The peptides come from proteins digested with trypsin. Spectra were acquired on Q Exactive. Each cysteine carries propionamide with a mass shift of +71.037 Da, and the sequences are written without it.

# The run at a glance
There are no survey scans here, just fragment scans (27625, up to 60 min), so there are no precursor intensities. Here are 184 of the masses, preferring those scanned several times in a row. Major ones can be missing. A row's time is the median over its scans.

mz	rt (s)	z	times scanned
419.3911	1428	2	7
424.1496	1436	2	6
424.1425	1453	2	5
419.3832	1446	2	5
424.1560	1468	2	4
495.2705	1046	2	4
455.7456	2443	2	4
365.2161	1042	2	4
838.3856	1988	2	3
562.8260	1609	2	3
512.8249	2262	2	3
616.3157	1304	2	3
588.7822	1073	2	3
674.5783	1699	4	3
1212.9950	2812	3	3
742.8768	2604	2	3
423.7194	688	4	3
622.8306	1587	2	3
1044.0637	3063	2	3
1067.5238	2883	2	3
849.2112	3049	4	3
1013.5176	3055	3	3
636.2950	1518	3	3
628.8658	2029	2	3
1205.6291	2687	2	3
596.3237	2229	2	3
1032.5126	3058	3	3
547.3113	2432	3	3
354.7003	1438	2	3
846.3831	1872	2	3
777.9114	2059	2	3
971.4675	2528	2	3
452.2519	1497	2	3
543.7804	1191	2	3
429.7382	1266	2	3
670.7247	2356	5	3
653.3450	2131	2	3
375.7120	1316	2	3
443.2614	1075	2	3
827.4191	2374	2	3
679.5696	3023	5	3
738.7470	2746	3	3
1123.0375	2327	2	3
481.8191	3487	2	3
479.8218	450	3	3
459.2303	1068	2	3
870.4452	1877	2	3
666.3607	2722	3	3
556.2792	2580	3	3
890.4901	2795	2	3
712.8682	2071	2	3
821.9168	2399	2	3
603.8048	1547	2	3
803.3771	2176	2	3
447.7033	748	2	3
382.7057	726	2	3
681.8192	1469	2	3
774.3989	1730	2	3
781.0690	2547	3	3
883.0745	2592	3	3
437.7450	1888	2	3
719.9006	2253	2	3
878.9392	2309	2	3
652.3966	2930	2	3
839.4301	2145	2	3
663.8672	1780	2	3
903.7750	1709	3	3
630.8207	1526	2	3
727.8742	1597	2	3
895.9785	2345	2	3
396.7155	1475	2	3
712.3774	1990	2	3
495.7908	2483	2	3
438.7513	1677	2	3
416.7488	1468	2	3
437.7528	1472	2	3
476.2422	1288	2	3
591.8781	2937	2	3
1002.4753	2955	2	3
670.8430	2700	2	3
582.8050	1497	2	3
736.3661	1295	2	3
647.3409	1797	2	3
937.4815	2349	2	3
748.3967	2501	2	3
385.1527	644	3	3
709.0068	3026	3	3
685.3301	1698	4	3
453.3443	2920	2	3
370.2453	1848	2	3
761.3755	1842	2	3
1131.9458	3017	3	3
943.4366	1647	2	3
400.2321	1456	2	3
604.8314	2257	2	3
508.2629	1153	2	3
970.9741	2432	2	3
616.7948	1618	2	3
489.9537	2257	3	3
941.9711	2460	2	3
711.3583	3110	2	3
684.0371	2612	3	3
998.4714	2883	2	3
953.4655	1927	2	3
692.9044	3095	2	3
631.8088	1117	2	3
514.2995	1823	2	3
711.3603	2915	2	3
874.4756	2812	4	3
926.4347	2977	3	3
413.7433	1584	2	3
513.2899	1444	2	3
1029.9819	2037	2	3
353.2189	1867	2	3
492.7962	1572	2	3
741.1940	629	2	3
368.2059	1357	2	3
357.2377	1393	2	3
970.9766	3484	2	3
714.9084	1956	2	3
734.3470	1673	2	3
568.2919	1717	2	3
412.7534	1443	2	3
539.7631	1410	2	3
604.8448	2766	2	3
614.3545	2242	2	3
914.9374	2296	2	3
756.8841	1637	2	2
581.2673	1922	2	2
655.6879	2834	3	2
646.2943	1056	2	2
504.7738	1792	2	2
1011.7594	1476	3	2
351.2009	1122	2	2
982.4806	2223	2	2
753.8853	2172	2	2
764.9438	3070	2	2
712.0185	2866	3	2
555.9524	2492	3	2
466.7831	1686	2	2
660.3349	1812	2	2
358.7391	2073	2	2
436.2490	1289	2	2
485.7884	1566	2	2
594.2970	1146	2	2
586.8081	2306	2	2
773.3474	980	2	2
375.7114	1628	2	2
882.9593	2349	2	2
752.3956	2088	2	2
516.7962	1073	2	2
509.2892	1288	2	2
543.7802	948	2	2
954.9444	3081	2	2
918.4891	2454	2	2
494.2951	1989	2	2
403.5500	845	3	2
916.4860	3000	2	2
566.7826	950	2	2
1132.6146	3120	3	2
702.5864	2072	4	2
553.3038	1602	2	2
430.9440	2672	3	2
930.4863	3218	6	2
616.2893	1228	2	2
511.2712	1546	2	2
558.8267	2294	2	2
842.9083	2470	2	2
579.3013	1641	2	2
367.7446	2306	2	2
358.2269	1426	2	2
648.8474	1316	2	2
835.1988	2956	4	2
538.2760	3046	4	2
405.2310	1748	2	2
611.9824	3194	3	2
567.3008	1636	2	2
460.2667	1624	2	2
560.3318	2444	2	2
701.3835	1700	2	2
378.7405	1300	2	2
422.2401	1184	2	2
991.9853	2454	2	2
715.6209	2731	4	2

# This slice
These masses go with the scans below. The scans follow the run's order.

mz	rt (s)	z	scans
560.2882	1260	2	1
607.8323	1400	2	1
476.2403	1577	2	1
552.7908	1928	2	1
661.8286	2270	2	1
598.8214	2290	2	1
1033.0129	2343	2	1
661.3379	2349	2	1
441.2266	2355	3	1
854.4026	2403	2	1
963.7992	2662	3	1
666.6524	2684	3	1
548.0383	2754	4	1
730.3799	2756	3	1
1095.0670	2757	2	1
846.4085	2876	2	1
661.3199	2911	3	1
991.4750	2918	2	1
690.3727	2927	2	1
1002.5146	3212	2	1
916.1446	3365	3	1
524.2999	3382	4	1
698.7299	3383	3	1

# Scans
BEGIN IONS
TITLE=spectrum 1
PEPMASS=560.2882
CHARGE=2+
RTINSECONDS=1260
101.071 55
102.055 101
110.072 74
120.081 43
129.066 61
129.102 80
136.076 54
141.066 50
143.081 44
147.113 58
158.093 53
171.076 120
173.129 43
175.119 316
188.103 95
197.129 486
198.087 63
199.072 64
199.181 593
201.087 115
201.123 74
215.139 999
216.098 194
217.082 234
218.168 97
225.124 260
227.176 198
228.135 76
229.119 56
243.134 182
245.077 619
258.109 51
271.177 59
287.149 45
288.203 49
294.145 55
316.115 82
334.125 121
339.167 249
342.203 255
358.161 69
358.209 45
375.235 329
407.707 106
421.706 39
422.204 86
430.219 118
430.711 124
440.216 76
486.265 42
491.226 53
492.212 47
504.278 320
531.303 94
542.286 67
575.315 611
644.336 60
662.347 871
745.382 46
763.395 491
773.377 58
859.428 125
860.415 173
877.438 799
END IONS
Proposed peptide: ELNTSAESIR (secure)
Interpreted peaks: {"a1": 102.055, "y1-NH3": 158.093, "SI-CO internal": 173.129, "y1": 175.119, "NT-CO internal": 188.103, "NT-H2O internal": 198.087, "ES-H2O internal": 199.072, "AE internal": 201.087, "SI internal": 201.123, "a2": 215.139, "NT internal": 216.098, "ES internal": 217.082, "b2-H2O": 225.124, "LN internal": 228.135, "b2": 243.134, "y2-NH3": 271.177, "y2": 288.203, "b3-H2O": 339.167, "y3-NH3": 358.209, "y3": 375.235, "y8-H2O²⁺": 430.219, "y8-NH3²⁺": 430.711, "b4-H2O": 440.216, "y4-H2O": 486.265, "y4": 504.278, "y5": 575.315, "y6-H2O": 644.336, "y6": 662.347, "y7-H2O": 745.382, "y7": 763.395, "y8-H2O": 859.428, "y8-NH3": 860.415, "y8": 877.438}

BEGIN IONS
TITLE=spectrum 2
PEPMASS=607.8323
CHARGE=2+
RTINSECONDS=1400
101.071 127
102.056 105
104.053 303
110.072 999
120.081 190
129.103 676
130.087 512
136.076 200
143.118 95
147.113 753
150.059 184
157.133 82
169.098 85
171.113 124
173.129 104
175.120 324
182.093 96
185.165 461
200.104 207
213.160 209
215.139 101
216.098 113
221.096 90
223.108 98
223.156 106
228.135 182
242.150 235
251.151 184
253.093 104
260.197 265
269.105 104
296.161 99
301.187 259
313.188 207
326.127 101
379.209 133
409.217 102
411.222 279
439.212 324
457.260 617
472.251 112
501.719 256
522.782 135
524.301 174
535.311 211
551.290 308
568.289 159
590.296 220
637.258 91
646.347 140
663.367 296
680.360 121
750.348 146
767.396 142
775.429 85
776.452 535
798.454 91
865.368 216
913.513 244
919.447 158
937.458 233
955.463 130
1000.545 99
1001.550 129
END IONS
Proposed peptide: LGMHLQSSTLK (secure)
Interpreted peaks: {"immonium Q": 101.071, "immonium M": 104.053, "immonium H": 110.072, "y1-H2O": 129.103, "y1-NH3": 130.087, "a2": 143.118, "y1": 147.113, "b2": 171.113, "TL internal": 215.139, "QS internal": 216.098, "HL-CO internal": 223.156, "LQ internal": 242.150, "HL internal": 251.151, "y2": 260.197, "MH internal": 269.105, "GMH internal": 326.127, "HLQ internal": 379.209, "b4": 439.212, "y8²⁺": 457.260, "y9²⁺": 522.782, "y5": 535.311, "y10²⁺": 551.290, "y6-NH3": 646.347, "y6": 663.367, "b6": 680.360, "b7": 767.396, "y7": 776.452, "y8": 913.513, "b9-H2O": 937.458, "b9": 955.463}

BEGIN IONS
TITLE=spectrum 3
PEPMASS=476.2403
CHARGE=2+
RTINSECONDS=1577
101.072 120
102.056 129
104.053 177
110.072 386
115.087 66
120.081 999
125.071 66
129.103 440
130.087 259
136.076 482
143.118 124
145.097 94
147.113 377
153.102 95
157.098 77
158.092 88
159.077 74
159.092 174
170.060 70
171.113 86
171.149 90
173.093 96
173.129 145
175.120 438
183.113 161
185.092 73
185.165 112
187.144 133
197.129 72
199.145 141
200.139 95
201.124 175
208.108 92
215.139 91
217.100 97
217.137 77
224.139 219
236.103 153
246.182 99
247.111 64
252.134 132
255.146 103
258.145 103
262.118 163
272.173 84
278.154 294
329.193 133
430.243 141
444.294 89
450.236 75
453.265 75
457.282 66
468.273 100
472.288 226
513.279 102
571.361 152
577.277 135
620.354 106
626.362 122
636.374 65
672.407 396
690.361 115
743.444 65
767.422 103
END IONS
Proposed peptide: FNLM(+15.99)TPGR (secure)
Interpreted peaks: {"immonium M": 104.053, "immonium F": 120.081, "y1-NH3": 158.092, "y1": 175.120, "b2": 262.118, "y3": 329.193, "y4": 430.243, "y5-CH4SO": 513.279, "y5": 577.277, "y6-CH4SO": 626.362, "y6": 690.361}

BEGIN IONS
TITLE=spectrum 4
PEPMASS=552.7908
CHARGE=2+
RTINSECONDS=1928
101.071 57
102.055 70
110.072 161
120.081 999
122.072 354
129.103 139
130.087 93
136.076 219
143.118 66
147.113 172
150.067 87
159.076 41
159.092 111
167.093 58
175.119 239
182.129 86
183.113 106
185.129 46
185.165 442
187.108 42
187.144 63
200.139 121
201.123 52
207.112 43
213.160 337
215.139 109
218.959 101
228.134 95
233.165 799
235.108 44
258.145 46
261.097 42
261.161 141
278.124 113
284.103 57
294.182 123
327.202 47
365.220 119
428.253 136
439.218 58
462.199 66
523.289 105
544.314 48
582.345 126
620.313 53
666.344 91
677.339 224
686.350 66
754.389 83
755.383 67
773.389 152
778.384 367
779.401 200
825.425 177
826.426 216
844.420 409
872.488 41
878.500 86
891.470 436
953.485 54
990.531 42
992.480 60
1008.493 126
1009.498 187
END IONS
Proposed peptide: FIASYGTAFK (secure)
Interpreted peaks: {"immonium F": 120.081, "y1-H2O": 129.103, "y1-NH3": 130.087, "immonium Y": 136.076, "y1": 147.113, "a2": 233.165, "b2": 261.161, "y2": 294.182, "y3": 365.220, "y5": 523.289, "y6": 686.350, "y7-H2O": 755.383, "y7": 773.389, "y8": 844.420}

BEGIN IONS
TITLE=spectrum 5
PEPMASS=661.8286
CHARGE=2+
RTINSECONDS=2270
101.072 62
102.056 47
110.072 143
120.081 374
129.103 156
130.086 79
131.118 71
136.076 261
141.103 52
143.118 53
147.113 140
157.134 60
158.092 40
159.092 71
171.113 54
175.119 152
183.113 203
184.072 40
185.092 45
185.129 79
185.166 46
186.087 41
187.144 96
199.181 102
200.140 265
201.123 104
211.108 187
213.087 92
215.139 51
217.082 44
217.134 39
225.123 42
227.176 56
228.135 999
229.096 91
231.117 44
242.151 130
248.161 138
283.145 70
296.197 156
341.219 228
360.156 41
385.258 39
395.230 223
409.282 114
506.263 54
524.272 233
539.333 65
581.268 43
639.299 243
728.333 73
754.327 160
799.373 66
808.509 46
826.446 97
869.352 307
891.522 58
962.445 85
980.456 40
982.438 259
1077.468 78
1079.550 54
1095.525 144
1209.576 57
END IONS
Proposed peptide: INLLDDN(+0.98)EFTK (secure)
Interpreted peaks: {"immonium E": 102.056, "immonium F": 120.081, "y1-H2O": 129.103, "y1-NH3": 130.086, "y1": 147.113, "LL-CO internal": 199.181, "a2": 200.140, "b2-NH3": 211.108, "LL internal": 227.176, "b2": 228.135, "y2": 248.161, "b3": 341.219, "y3": 395.230, "y4-H2O": 506.263, "y4": 524.272, "y5": 639.299, "y6": 754.327, "y7": 869.352, "y8": 982.438, "y9": 1095.525, "y10": 1209.576}

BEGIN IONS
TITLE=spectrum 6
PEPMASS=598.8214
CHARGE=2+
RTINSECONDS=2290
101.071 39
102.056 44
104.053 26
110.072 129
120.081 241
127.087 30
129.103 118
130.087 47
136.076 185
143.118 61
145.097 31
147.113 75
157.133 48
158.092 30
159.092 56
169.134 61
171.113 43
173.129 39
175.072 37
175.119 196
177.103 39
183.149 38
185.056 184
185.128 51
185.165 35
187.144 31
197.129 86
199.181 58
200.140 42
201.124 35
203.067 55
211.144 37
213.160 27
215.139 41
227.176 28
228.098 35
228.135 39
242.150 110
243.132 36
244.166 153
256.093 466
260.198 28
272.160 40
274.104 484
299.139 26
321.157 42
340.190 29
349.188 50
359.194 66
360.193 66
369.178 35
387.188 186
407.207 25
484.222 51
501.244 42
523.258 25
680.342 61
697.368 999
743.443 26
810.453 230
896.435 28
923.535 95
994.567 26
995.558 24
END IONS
Proposed peptide: DSALIPVYYR (secure)
Interpreted peaks: {"immonium Y": 136.076, "AL-CO internal": 157.133, "y1-NH3": 158.092, "PV-CO internal": 169.134, "a2": 175.072, "y1": 175.119, "IP-CO internal": 183.149, "b2-H2O": 185.056, "AL internal": 185.128, "PV internal": 197.129, "LI-CO internal": 199.181, "b2": 203.067, "IP internal": 211.144, "LI internal": 227.176, "b3-H2O": 256.093, "SAL internal": 272.160, "b3": 274.104, "y2-NH3": 321.157, "y5²⁺": 349.188, "a4": 359.194, "PVY internal": 360.193, "b4-H2O": 369.178, "b4": 387.188, "y3-NH3": 484.222, "y3": 501.244, "PVYY internal": 523.258, "y5-NH3": 680.342, "y5": 697.368, "y6": 810.453, "y7": 923.535, "y8": 994.567}

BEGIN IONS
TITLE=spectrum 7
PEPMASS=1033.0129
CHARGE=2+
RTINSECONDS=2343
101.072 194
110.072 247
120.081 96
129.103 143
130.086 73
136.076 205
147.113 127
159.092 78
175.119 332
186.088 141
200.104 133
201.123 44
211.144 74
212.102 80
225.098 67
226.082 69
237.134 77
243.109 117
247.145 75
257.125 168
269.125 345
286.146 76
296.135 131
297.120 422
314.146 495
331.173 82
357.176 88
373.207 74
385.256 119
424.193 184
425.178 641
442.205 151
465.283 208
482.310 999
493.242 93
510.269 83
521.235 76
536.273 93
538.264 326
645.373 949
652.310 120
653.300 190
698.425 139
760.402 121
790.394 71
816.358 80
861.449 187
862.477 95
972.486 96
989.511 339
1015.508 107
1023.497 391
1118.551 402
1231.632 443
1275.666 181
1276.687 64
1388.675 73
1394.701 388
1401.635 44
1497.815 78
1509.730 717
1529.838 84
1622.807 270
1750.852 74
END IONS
Proposed peptide: QGGAQIDYLEQTDYPPIR as its M+1 isotope (uncertain) / QGGAQIDYLEQTDYPPLR as its M+1 isotope (uncertain)
I/L variants: identical fragment masses.
Interpreted peaks (top candidate): {"a1": 101.072, "immonium Y": 136.076, "y1": 175.119, "b2": 186.088, "AQ internal": 200.104, "PI internal": 211.144, "b3-H2O": 225.098, "b3-NH3": 226.082, "b3": 243.109, "GAQ internal": 257.125, "b4-H2O": 296.135, "b4-NH3": 297.120, "b4": 314.146, "QID internal": 357.176, "y3": 385.256, "b5-H2O": 424.193, "b5-NH3": 425.178, "b5": 442.205, "y4-NH3": 465.283, "y4": 482.310, "b6-NH3": 538.264, "y5": 645.373, "b7-H2O": 652.310, "y6": 760.402, "b8-NH3": 816.358, "y7": 861.449, "y8-NH3": 972.486, "y8": 989.511, "p-H2O²⁺": 1023.497, "y9": 1118.551, "y10": 1231.632, "y11": 1394.701, "b13-H2O": 1401.635, "y12": 1509.730, "y13": 1622.807, "y14": 1750.852}

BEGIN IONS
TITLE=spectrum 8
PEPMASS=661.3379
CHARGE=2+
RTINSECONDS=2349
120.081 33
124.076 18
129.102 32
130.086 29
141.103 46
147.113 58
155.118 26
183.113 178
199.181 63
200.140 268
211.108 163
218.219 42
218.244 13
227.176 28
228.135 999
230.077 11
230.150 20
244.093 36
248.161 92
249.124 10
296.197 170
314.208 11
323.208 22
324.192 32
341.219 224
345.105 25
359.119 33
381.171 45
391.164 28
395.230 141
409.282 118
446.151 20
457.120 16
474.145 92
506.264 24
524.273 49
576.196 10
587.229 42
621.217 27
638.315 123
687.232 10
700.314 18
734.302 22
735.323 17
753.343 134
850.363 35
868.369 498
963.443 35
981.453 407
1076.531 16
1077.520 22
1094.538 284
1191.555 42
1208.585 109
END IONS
Relative to scan 5, the neutral mass is about 0.98 Da lighter. The peaks in common include that scan's b2, b3, y1, y2, y3 and y4. Moved by the same mass: that scan's y5 to 638.315, y6 to 753.343, y7 to 868.369, y8 to 981.453, y9 to 1094.538.
Proposed peptide: INLLDDNEFTK (secure)
Interpreted peaks: {"immonium F": 120.081, "y1-H2O": 129.102, "y1-NH3": 130.086, "y1": 147.113, "LL-CO internal": 199.181, "a2": 200.140, "b2-NH3": 211.108, "LL internal": 227.176, "b2": 228.135, "DN internal": 230.077, "y2-H2O": 230.150, "NE internal": 244.093, "y2": 248.161, "FT internal": 249.124, "b3-H2O": 323.208, "b3-NH3": 324.192, "b3": 341.219, "DDN internal": 345.105, "DNE internal": 359.119, "NEF internal": 391.164, "y3": 395.230, "DDNE internal": 474.145, "y4-H2O": 506.264, "y4": 524.273, "y5": 638.315, "y6": 753.343, "y7-H2O": 850.363, "y7": 868.369, "y8-H2O": 963.443, "y8": 981.453, "y9-H2O": 1076.531, "y9-NH3": 1077.520, "y9": 1094.538, "y10-NH3": 1191.555, "y10": 1208.585}

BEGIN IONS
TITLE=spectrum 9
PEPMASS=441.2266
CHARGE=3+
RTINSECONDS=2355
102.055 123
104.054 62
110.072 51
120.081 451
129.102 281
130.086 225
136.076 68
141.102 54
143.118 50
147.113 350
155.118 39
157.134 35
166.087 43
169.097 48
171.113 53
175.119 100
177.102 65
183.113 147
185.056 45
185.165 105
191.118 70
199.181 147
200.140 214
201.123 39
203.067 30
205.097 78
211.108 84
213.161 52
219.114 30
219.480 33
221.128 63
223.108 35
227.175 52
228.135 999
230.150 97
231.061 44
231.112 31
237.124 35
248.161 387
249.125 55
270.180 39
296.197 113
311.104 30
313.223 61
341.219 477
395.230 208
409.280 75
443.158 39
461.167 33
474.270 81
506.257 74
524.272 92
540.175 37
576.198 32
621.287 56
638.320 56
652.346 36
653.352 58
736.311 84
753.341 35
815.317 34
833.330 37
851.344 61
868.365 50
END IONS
The same neutral mass as scan 8, at another charge and at about the same time. Shared peaks include that scan's b3, y1, y2, y3, y4, y5, y6 and y7.
Proposed peptide: INLLDDNEFTK (secure)
Interpreted peaks: {"immonium E": 102.055, "immonium F": 120.081, "y1-H2O": 129.102, "y1-NH3": 130.086, "y1": 147.113, "LL-CO internal": 199.181, "a2": 200.140, "DD-CO internal": 203.067, "b2-NH3": 211.108, "FT-CO internal": 221.128, "LL internal": 227.175, "b2": 228.135, "y2-H2O": 230.150, "DD internal": 231.061, "FT-H2O internal": 231.112, "y2": 248.161, "FT internal": 249.125, "a3": 313.223, "b3": 341.219, "y3": 395.230, "y4-H2O": 506.257, "y4": 524.272, "y5-NH3": 621.287, "y5": 638.320, "y6-NH3": 736.311, "y6": 753.341, "y7-NH3": 851.344, "y7": 868.365}

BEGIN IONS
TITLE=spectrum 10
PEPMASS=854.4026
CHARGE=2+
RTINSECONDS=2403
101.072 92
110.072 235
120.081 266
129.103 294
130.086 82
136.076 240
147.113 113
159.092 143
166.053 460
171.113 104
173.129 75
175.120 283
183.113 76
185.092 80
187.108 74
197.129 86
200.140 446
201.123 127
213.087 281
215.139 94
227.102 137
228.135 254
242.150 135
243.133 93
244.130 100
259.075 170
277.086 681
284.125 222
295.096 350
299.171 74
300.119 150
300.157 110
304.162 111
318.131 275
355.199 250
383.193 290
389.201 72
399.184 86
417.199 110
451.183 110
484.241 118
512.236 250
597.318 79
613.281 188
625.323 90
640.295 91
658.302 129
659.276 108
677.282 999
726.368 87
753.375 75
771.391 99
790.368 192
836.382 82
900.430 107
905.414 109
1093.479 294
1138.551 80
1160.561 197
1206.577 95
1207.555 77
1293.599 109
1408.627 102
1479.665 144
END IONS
Proposed peptide: TTDVTGTIELPEGVEM(+15.99) (probable)
Interpreted peaks: {"y1": 166.053, "b2-H2O": 185.092, "y2-H2O": 277.086, "PEG internal": 284.125, "y2": 295.096, "b3-H2O": 300.119, "b3": 318.131, "PEGV internal": 383.193, "a4": 389.201, "b4-H2O": 399.184, "b4": 417.199, "y4": 451.183, "PEGVE internal": 512.236, "y6-CH4SO": 613.281, "b7-H2O": 658.302, "y6-H2O": 659.276, "y6": 677.282, "y7-CH4SO": 726.368, "b8-H2O": 771.391, "y7": 790.368, "b9-H2O": 900.430}

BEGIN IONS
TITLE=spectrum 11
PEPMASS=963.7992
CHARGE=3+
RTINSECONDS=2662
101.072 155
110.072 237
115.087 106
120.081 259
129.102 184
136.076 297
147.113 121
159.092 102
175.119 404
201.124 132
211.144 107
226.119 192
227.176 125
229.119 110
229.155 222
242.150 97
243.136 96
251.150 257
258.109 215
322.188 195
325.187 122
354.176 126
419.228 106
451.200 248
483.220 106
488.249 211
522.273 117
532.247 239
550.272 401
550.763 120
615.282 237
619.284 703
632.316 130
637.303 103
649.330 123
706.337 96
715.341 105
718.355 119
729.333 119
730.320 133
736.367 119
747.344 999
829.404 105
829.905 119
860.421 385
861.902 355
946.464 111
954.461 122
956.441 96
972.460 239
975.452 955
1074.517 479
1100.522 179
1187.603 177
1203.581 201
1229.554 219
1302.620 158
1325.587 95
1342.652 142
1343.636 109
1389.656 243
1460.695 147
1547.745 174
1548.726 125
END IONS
Proposed peptide: LHAFYDPQQELSASDLVDLQSGNADR (secure)
Interpreted peaks: {"immonium Q": 101.072, "immonium H": 110.072, "immonium F": 120.081, "immonium Y": 136.076, "y1": 175.119, "LS internal": 201.124, "PQ internal": 226.119, "DL internal": 229.119, "LQ internal": 242.150, "EL internal": 243.136, "b2": 251.150, "QE internal": 258.109, "b3": 322.188, "PQQ internal": 354.176, "PQQE internal": 483.220, "y5": 532.247, "b9²⁺": 550.763, "b10²⁺": 615.282, "y6": 619.284, "b5": 632.316, "b12-H2O²⁺": 706.337, "b12²⁺": 715.341, "b6-H2O": 729.333, "y7-NH3": 730.320, "b6": 747.344, "y8": 860.421, "b8-H2O": 954.461, "b8": 972.460, "y9": 975.452, "y10": 1074.517, "b9": 1100.522, "y11": 1187.603, "b10": 1229.554, "y12": 1302.620, "b11": 1342.652, "y13": 1389.656, "y14": 1460.695, "y15": 1547.745}

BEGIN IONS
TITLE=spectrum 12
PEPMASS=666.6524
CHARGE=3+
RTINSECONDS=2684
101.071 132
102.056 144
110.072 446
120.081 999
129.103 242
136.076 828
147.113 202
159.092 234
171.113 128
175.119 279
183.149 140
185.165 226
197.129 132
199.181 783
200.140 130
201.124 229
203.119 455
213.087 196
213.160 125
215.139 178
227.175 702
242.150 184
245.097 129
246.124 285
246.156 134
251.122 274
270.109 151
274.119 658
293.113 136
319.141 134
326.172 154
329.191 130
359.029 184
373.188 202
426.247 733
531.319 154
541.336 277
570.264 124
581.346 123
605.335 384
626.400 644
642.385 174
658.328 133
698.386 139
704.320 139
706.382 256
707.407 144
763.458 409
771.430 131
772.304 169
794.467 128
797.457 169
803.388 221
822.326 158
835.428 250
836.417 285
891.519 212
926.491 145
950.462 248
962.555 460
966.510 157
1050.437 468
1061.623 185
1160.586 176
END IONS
Proposed peptide: FMDSHGFLDIETPM(+15.99)LTK (probable)
Interpreted peaks: {"immonium E": 102.056, "immonium H": 110.072, "immonium F": 120.081, "y1-H2O": 129.103, "y1": 147.113, "a2": 251.122, "y5-CH4SO": 541.336, "y5": 605.335, "y6-CH4SO": 642.385, "y6": 706.382, "y7-CH4SO": 771.430, "b7": 822.326, "y7": 835.428, "b9": 1050.437}

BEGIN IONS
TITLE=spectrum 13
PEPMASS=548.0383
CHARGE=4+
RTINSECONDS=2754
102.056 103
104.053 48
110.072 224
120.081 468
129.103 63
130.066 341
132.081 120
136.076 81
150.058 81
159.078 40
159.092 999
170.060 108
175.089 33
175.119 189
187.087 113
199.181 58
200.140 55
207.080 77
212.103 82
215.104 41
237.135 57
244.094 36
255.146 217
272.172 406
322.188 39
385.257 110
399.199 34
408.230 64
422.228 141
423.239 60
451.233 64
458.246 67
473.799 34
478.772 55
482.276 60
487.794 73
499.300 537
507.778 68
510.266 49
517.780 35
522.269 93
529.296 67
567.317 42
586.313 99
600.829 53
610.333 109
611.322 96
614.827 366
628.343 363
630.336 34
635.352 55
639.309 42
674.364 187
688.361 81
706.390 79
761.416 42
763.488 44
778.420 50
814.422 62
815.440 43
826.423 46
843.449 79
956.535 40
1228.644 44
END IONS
Proposed peptide: VDVHAIAHLTGGGFWENIPR (secure)
Interpreted peaks: {"immonium E": 102.056, "immonium H": 110.072, "immonium F": 120.081, "TG internal": 159.078, "immonium W": 159.092, "y1": 175.119, "b2": 215.104, "VH internal": 237.135, "EN internal": 244.094, "y2-NH3": 255.146, "y2": 272.172, "HAI internal": 322.188, "y3": 385.257, "y6-NH3²⁺": 399.199, "b8²⁺": 422.228, "a4": 423.239, "b4": 451.233, "b9²⁺": 478.772, "y4-NH3": 482.276, "y4": 499.300, "b5": 522.269, "b10²⁺": 529.296, "b12²⁺": 586.313, "y5-H2O": 610.333, "y5-NH3": 611.322, "b13²⁺": 614.827, "y5": 628.343, "b6": 635.352, "b14²⁺": 688.361, "b7": 706.390, "y6": 814.422, "b8": 843.449, "b9": 956.535, "b13": 1228.644}

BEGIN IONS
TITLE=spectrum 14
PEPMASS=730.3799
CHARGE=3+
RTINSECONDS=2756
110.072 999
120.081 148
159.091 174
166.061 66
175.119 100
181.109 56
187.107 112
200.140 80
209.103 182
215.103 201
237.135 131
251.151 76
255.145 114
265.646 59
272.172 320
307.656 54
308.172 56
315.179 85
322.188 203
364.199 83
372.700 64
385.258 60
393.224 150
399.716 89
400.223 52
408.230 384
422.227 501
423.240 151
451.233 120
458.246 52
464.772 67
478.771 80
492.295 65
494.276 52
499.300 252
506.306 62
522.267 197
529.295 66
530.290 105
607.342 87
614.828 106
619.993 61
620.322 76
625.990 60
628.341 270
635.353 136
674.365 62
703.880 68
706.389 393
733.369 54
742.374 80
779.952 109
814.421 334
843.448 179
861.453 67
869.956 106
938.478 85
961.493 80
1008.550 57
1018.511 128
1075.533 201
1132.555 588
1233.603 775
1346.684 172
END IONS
The same neutral mass as scan 13, in a different charge state and at about the same time. Recurring here: scan 13's b10²⁺, b13²⁺, y1, y2, y3, y4, y5 and y6.
Proposed peptide: VDVHAIAHLTGGGFWENIPR (secure)
Interpreted peaks: {"immonium H": 110.072, "immonium F": 120.081, "immonium W": 159.091, "y1": 175.119, "HA-CO internal": 181.109, "a2": 187.107, "HA internal": 209.103, "b2": 215.103, "VH internal": 237.135, "HL internal": 251.151, "y2-NH3": 255.145, "y2": 272.172, "VHA internal": 308.172, "HAI internal": 322.188, "y3": 385.258, "HAIA internal": 393.224, "b8²⁺": 422.227, "b4": 451.233, "b9²⁺": 478.771, "a5": 494.276, "y4": 499.300, "b5": 522.267, "b10²⁺": 529.295, "b13²⁺": 614.828, "y17³⁺": 625.990, "y5": 628.341, "b6": 635.353, "b7": 706.389, "y13-H2O²⁺": 733.369, "y13²⁺": 742.374, "y6": 814.421, "b8": 843.448, "y16²⁺": 869.956, "y17²⁺": 938.478, "y7": 961.493, "y8": 1018.511, "y9": 1075.533, "y10": 1132.555, "y11": 1233.603, "y12": 1346.684}

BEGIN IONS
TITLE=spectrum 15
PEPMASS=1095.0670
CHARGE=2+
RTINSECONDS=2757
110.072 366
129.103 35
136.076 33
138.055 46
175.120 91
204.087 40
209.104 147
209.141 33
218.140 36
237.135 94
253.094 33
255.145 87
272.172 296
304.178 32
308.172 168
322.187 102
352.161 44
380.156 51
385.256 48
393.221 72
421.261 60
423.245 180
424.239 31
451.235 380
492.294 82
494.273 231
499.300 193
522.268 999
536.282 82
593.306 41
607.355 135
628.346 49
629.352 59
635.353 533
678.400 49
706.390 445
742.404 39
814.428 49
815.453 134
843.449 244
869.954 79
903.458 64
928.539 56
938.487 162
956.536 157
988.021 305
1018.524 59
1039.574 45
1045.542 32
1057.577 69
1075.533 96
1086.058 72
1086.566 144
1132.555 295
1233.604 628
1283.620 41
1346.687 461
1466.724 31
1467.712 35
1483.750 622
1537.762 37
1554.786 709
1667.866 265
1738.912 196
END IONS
Same neutral mass as scan 14, at another charge and at about the same time. The peaks in common include scan 14's y5, y6, y9, y10, y11, y12, y16²⁺ and y17²⁺.
Proposed peptide: VDVHAIAHLTGGGFWENIPR (secure)
Interpreted peaks: {"immonium H": 110.072, "y1": 175.120, "HA internal": 209.104, "VH-CO internal": 209.141, "VH internal": 237.135, "y2-NH3": 255.145, "y2": 272.172, "VHA internal": 308.172, "HAI internal": 322.187, "DVH internal": 352.161, "y3": 385.256, "b4": 451.235, "a5": 494.273, "y4": 499.300, "b5": 522.268, "a6": 607.355, "y5": 628.346, "b6": 635.353, "a7": 678.400, "b7": 706.390, "y6": 814.428, "a8": 815.453, "b8": 843.449, "y16²⁺": 869.954, "a9": 928.539, "y17²⁺": 938.487, "b9": 956.536, "y18²⁺": 988.021, "b10-H2O": 1039.574, "y19²⁺": 1045.542, "b10": 1057.577, "y9": 1075.533, "p-H2O²⁺": 1086.058, "p-H2O²⁺ M+1": 1086.566, "y10": 1132.555, "y11": 1233.604, "y12": 1346.687, "y13-NH3": 1466.724, "y13": 1483.750, "y14-NH3": 1537.762, "y14": 1554.786, "y15": 1667.866, "y16": 1738.912}

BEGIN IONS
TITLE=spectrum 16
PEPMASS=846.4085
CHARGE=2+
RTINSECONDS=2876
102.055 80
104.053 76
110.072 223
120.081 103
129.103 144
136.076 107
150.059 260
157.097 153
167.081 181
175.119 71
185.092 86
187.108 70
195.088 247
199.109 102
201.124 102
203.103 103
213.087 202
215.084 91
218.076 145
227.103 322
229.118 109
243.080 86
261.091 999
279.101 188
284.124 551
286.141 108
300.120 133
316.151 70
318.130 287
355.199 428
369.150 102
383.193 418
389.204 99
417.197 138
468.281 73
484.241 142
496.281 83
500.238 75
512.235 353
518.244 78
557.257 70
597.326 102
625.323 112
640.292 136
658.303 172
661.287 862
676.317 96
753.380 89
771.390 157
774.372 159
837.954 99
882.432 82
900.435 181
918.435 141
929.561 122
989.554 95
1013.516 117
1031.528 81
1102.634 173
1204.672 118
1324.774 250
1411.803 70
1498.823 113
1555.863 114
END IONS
Compared with scan 10, this peptide measures about 15.99 Da lighter. Shared peaks include scan 10's b3 and b4. Moved by the same mass: that scan's y2 to 279.101, y6 to 661.287, y7 to 774.372.
Proposed peptide: TTDVTGTIELPEGVEM (secure)
Interpreted peaks: {"immonium E": 102.055, "immonium M": 104.053, "GV-CO internal": 129.103, "y1": 150.059, "GV internal": 157.097, "b2-H2O": 185.092, "PE-CO internal": 199.109, "VT internal": 201.124, "b2": 203.103, "PE internal": 227.103, "VE internal": 229.118, "y2-H2O": 261.091, "y2": 279.101, "PEG internal": 284.124, "EGV internal": 286.141, "b3-H2O": 300.120, "TDV internal": 316.151, "b3": 318.130, "PEGV internal": 383.193, "a4": 389.204, "b4": 417.197, "b5-H2O": 500.238, "PEGVE internal": 512.235, "b5": 518.244, "b6-H2O": 557.257, "b7-H2O": 658.303, "y6": 661.287, "b7": 676.317, "b8-H2O": 771.390, "y7": 774.372, "b9-H2O": 900.435, "b9": 918.435, "b10-H2O": 1013.516, "b10": 1031.528}

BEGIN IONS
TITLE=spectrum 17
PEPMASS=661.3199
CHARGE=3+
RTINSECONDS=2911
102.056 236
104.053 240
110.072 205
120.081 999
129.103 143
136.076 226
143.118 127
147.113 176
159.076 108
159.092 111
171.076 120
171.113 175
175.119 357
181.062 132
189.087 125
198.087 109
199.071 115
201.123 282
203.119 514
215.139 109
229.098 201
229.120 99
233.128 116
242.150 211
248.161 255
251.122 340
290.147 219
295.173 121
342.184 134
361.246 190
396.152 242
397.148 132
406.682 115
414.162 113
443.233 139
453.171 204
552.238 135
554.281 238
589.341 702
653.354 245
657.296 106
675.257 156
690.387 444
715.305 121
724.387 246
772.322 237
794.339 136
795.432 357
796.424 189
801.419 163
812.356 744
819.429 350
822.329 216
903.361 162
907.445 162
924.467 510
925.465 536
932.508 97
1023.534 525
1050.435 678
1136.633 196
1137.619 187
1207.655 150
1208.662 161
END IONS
Compared with scan 12, this peptide measures about 16.00 Da lighter. Recurring here: scan 12's b7, b9 and y1. Shifted by that mass: that scan's y5 to 589.341, y6 to 690.387, y7 to 819.429.
Proposed peptide: FMDSHGFLDIETPMLTK (secure)
Interpreted peaks: {"immonium E": 102.056, "immonium M": 104.053, "immonium H": 110.072, "immonium F": 120.081, "y1-H2O": 129.103, "y1": 147.113, "y2": 248.161, "a2": 251.122, "y5²⁺": 295.173, "PML internal": 342.184, "y3": 361.246, "DSHG internal": 397.148, "TPML internal": 443.233, "y5": 589.341, "b6": 675.257, "y6": 690.387, "y7-H2O": 801.419, "y7": 819.429, "b7": 822.329, "y8": 932.508, "b9": 1050.435}
Likely co-fragmented peptide: ESGGTGLGLAIVEAAVNQHR/3 at m/z 660.35, with y1 175.119, y4 554.281, y5 653.354, y6 724.387, y8 924.467, y9 1023.534, y11 1207.655

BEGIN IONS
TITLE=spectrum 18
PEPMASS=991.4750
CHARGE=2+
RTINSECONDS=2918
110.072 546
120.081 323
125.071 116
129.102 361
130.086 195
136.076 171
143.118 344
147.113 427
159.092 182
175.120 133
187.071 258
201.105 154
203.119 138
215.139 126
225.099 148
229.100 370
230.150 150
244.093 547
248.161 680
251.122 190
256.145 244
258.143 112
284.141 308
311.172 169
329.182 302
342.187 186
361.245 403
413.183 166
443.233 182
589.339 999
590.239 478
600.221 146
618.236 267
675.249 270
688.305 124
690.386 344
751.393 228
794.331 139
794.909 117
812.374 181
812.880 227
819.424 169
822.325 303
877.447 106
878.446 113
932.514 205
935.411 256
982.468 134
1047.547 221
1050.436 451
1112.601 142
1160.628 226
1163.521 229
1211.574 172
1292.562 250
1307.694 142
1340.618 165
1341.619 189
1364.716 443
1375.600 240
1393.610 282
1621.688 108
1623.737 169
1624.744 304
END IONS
The same neutral mass as scan 17, in a different charge state and at about the same time. The peaks in common include scan 17's b9, y1, y2, y3, y5, y6, y7 and y8.
Proposed peptide: FMDSHGFLDIETPMLTK (secure)
Interpreted peaks: {"immonium H": 110.072, "immonium F": 120.081, "y1-H2O": 129.102, "y1-NH3": 130.086, "y1": 147.113, "PM-CO internal": 201.105, "LT internal": 215.139, "SH internal": 225.099, "PM internal": 229.100, "y2-H2O": 230.150, "y2": 248.161, "a2": 251.122, "PML internal": 342.187, "y3": 361.245, "TPML internal": 443.233, "y5": 589.339, "a5": 590.239, "b5-H2O": 600.221, "b5": 618.236, "b12-H2O²⁺": 688.305, "y6": 690.386, "y13²⁺": 751.393, "a7": 794.331, "y14²⁺": 794.909, "y7": 819.424, "b7": 822.325, "y8": 932.514, "b8": 935.411, "p-H2O²⁺": 982.468, "y9": 1047.547, "b9": 1050.436, "y10": 1160.628, "b10": 1163.521, "b11": 1292.562, "y11": 1307.694, "y12": 1364.716, "b12-H2O": 1375.600, "b12": 1393.610}
Likely co-fragmented peptide: GEGIPWEGNYSSWLEQK/2 at m/z 990.46, with b2 187.071, b3 244.093, y7 877.447, y10 1211.574, y11 1340.618, y13 1623.737

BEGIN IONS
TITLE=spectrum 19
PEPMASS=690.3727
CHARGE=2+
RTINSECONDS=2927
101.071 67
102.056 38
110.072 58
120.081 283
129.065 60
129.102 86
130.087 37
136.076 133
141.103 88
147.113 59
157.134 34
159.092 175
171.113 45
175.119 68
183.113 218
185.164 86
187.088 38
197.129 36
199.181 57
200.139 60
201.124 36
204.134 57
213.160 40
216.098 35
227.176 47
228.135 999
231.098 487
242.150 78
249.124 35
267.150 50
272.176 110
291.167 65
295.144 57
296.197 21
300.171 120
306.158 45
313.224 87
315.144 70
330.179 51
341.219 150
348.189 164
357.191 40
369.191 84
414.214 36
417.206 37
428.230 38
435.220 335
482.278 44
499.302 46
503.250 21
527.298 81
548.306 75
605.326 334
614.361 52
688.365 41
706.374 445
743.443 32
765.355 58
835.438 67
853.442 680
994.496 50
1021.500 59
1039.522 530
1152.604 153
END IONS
Proposed peptide: GAVLWFTGLSGSGK (secure)
Interpreted peaks: {"a2": 101.071, "immonium F": 120.081, "b2": 129.065, "y1-H2O": 129.102, "y1-NH3": 130.087, "y1": 147.113, "immonium W": 159.092, "AV internal": 171.113, "LS-H2O internal": 183.113, "VL-CO internal": 185.164, "a3": 200.139, "LS internal": 201.124, "y2": 204.134, "VL internal": 213.160, "b3": 228.135, "FT internal": 249.124, "LW-CO internal": 272.176, "y3": 291.167, "LW internal": 300.171, "a4": 313.224, "y4-H2O": 330.179, "b4": 341.219, "y4": 348.189, "y5-H2O": 417.206, "y5": 435.220, "a5": 499.302, "b5": 527.298, "y6": 548.306, "y7": 605.326, "y8-H2O": 688.365, "y8": 706.374, "y9-H2O": 835.438, "y9": 853.442, "y10": 1039.522, "y11": 1152.604}

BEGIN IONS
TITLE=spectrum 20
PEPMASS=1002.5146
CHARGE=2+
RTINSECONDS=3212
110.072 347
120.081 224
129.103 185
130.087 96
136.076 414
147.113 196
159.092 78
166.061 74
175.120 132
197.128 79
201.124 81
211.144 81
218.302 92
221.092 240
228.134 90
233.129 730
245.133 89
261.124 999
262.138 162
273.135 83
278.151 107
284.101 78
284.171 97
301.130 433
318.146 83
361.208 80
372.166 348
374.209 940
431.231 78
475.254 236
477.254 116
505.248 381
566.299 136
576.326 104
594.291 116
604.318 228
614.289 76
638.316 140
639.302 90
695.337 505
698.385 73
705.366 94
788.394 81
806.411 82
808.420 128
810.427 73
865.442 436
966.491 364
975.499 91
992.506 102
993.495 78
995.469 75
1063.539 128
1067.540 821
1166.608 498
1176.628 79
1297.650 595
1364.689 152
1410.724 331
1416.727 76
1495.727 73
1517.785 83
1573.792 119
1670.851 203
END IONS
Proposed peptide: YGIPYLMVTTGIGYNVDK (secure)
Interpreted peaks: {"y1-H2O": 129.103, "y1-NH3": 130.087, "immonium Y": 136.076, "y1": 147.113, "VT internal": 201.124, "IP internal": 211.144, "b2": 221.092, "GIG internal": 228.134, "PY-CO internal": 233.129, "LM internal": 245.133, "PY internal": 261.124, "y2": 262.138, "y3": 361.208, "IPY internal": 374.209, "b4": 431.231, "y4": 475.254, "PYLM internal": 505.248, "a5": 566.299, "b5": 594.291, "PYLMV internal": 604.318, "y5": 638.316, "y6": 695.337, "PYLMVT internal": 705.366, "y7": 808.420, "y8": 865.442, "y9": 966.491, "y10": 1067.540, "y11": 1166.608, "y12": 1297.650, "y13": 1410.724, "y14": 1573.792, "y15": 1670.851}

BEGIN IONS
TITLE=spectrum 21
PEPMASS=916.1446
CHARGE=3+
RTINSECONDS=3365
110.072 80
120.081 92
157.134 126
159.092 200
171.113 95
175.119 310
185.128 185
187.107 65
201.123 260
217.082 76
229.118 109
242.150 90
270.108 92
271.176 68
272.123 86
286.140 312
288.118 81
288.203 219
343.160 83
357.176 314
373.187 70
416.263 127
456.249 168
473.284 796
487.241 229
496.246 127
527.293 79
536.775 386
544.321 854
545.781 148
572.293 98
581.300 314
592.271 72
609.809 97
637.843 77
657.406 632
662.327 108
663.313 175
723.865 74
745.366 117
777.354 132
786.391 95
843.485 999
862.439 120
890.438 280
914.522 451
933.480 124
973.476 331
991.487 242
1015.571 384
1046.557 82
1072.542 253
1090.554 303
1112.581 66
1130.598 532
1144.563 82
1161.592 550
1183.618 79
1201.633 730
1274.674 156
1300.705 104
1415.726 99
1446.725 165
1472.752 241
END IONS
Proposed peptide: DLPEHANLTVALGDVADTAWLAGQLR (secure)
Interpreted peaks: {"immonium H": 110.072, "AL-CO internal": 157.134, "immonium W": 159.092, "VA internal": 171.113, "y1": 175.119, "AL internal": 185.128, "a2": 201.123, "DT internal": 217.082, "b2": 229.118, "QL internal": 242.150, "ADT-H2O internal": 270.108, "y2-NH3": 271.176, "GDV internal": 272.123, "LGD internal": 286.140, "ADT internal": 288.118, "y2": 288.203, "GDVA internal": 343.160, "ALGD internal": 357.176, "y3": 416.263, "y4": 473.284, "b9-H2O²⁺": 487.241, "b9²⁺": 496.246, "y5-NH3": 527.293, "b10-H2O²⁺": 536.775, "y5": 544.321, "b10²⁺": 545.781, "b11-H2O²⁺": 572.293, "b11²⁺": 581.300, "b5": 592.271, "b12²⁺": 637.843, "y6": 657.406, "PEHANL internal": 662.327, "b6": 663.313, "b14²⁺": 723.865, "b7": 777.354, "y7": 843.485, "a8": 862.439, "b8": 890.438, "y8": 914.522, "b9-H2O": 973.476, "b9": 991.487, "y9": 1015.571, "b10-H2O": 1072.542, "b10": 1090.554, "y10-H2O": 1112.581, "y10": 1130.598, "b11-NH3": 1144.563, "b11": 1161.592, "y11-H2O": 1183.618, "y11": 1201.633, "b12": 1274.674, "y12": 1300.705, "y13": 1415.726, "b14": 1446.725, "y14": 1472.752}

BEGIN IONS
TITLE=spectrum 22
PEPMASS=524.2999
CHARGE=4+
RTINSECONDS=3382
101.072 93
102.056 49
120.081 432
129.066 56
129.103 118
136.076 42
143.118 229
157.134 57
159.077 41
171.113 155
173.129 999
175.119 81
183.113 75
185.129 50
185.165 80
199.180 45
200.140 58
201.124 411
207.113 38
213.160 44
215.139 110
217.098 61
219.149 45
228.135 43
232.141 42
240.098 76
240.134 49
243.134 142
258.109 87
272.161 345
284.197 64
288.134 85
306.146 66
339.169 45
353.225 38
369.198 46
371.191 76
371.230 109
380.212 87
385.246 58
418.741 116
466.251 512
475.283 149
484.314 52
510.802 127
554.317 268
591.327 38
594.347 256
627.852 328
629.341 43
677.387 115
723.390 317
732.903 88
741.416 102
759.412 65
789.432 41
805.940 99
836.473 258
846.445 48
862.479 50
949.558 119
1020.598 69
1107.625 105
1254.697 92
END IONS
Proposed peptide: SLAVLEQVFSALLEKPHGR (secure)
Interpreted peaks: {"immonium Q": 101.072, "immonium E": 102.056, "immonium F": 120.081, "AV-CO internal": 143.118, "LA-CO internal": 157.134, "SA internal": 159.077, "AV internal": 171.113, "a2": 173.129, "y1": 175.119, "b2-H2O": 183.113, "LA internal": 185.129, "VL-CO internal": 185.165, "QV-CO internal": 200.140, "b2": 201.124, "VL internal": 213.160, "LE-CO internal": 215.139, "QV internal": 228.135, "y2": 232.141, "EQ-H2O internal": 240.098, "LE internal": 243.134, "EQ internal": 258.109, "b3": 272.161, "LAV internal": 284.197, "FSA-H2O internal": 288.134, "FSA internal": 306.146, "y3": 369.198, "LEQ internal": 371.191, "b4": 371.230, "SALL internal": 385.246, "y7²⁺": 418.741, "y4": 466.251, "y8²⁺": 475.283, "b5": 484.314, "y9²⁺": 510.802, "y10²⁺": 554.317, "y5": 594.347, "y11²⁺": 627.852, "y12²⁺": 677.387, "y6": 723.390, "y13-NH3²⁺": 732.903, "b7": 741.416, "y14²⁺": 805.940, "y7": 836.473, "y15²⁺": 862.479, "y8": 949.558, "y9": 1020.598, "y10": 1107.625, "y11": 1254.697}

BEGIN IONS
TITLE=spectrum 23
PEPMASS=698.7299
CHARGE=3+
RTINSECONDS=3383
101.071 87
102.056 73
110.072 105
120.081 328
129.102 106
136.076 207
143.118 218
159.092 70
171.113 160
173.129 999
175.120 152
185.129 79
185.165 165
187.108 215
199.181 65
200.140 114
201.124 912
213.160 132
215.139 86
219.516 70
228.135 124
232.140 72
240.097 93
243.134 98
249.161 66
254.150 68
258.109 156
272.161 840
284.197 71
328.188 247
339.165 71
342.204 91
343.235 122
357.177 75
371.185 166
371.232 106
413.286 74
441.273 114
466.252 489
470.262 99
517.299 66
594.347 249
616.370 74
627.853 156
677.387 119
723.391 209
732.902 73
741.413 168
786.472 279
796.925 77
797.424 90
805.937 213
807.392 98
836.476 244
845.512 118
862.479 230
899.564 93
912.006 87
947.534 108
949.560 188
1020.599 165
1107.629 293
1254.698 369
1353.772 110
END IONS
Same neutral mass as scan 22, at another charge and at about the same time. Shared peaks include scan 22's y8, y9, y10, y11, y11²⁺, y12²⁺, y14²⁺ and y15²⁺.
Proposed peptide: SLAVLEQVFSALLEKPHGR (secure)
Interpreted peaks: {"immonium Q": 101.071, "immonium E": 102.056, "immonium H": 110.072, "immonium F": 120.081, "AV-CO internal": 143.118, "AV internal": 171.113, "a2": 173.129, "y1": 175.120, "LA internal": 185.129, "VL-CO internal": 185.165, "QV-CO internal": 200.140, "b2": 201.124, "VL internal": 213.160, "LE-CO internal": 215.139, "QV internal": 228.135, "y2": 232.140, "EQ-H2O internal": 240.097, "LE internal": 243.134, "b3-H2O": 254.150, "EQ internal": 258.109, "b3": 272.161, "LAV internal": 284.197, "EQV-H2O internal": 339.165, "VLE internal": 342.204, "a4": 343.235, "EQV internal": 357.177, "b4": 371.232, "y4": 466.252, "VLEQ internal": 470.262, "y5": 594.347, "y11²⁺": 627.853, "y12²⁺": 677.387, "y6": 723.391, "y13-NH3²⁺": 732.902, "b7": 741.413, "y14-H2O²⁺": 796.925, "y14-NH3²⁺": 797.424, "y14²⁺": 805.937, "y7": 836.476, "y15²⁺": 862.479, "y16²⁺": 912.006, "y17²⁺": 947.534, "y8": 949.560, "y9": 1020.599, "y10": 1107.629, "y11": 1254.698, "y12": 1353.772}

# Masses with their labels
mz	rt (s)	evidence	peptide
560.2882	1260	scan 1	ELNTSAESIR
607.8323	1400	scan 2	LGMHLQSSTLK
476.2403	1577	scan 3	FNLM(+15.99)TPGR
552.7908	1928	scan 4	FIASYGTAFK
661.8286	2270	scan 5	INLLDDN(+0.98)EFTK
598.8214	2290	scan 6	DSALIPVYYR
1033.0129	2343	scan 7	QGGAQIDYLEQTDYPPIR as its M+1 isotope (I or L uncertain)
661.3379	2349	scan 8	INLLDDNEFTK
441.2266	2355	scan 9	INLLDDNEFTK
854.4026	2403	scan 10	TTDVTGTIELPEGVEM(+15.99)
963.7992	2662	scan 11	LHAFYDPQQELSASDLVDLQSGNADR
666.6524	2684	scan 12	FMDSHGFLDIETPM(+15.99)LTK
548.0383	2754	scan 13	VDVHAIAHLTGGGFWENIPR
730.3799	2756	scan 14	VDVHAIAHLTGGGFWENIPR
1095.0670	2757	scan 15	VDVHAIAHLTGGGFWENIPR
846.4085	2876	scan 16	TTDVTGTIELPEGVEM
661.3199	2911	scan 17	FMDSHGFLDIETPMLTK
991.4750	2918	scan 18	FMDSHGFLDIETPMLTK
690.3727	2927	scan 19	GAVLWFTGLSGSGK
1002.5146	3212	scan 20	YGIPYLMVTTGIGYNVDK
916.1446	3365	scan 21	DLPEHANLTVALGDVADTAWLAGQLR
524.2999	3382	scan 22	SLAVLEQVFSALLEKPHGR
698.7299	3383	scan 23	SLAVLEQVFSALLEKPHGR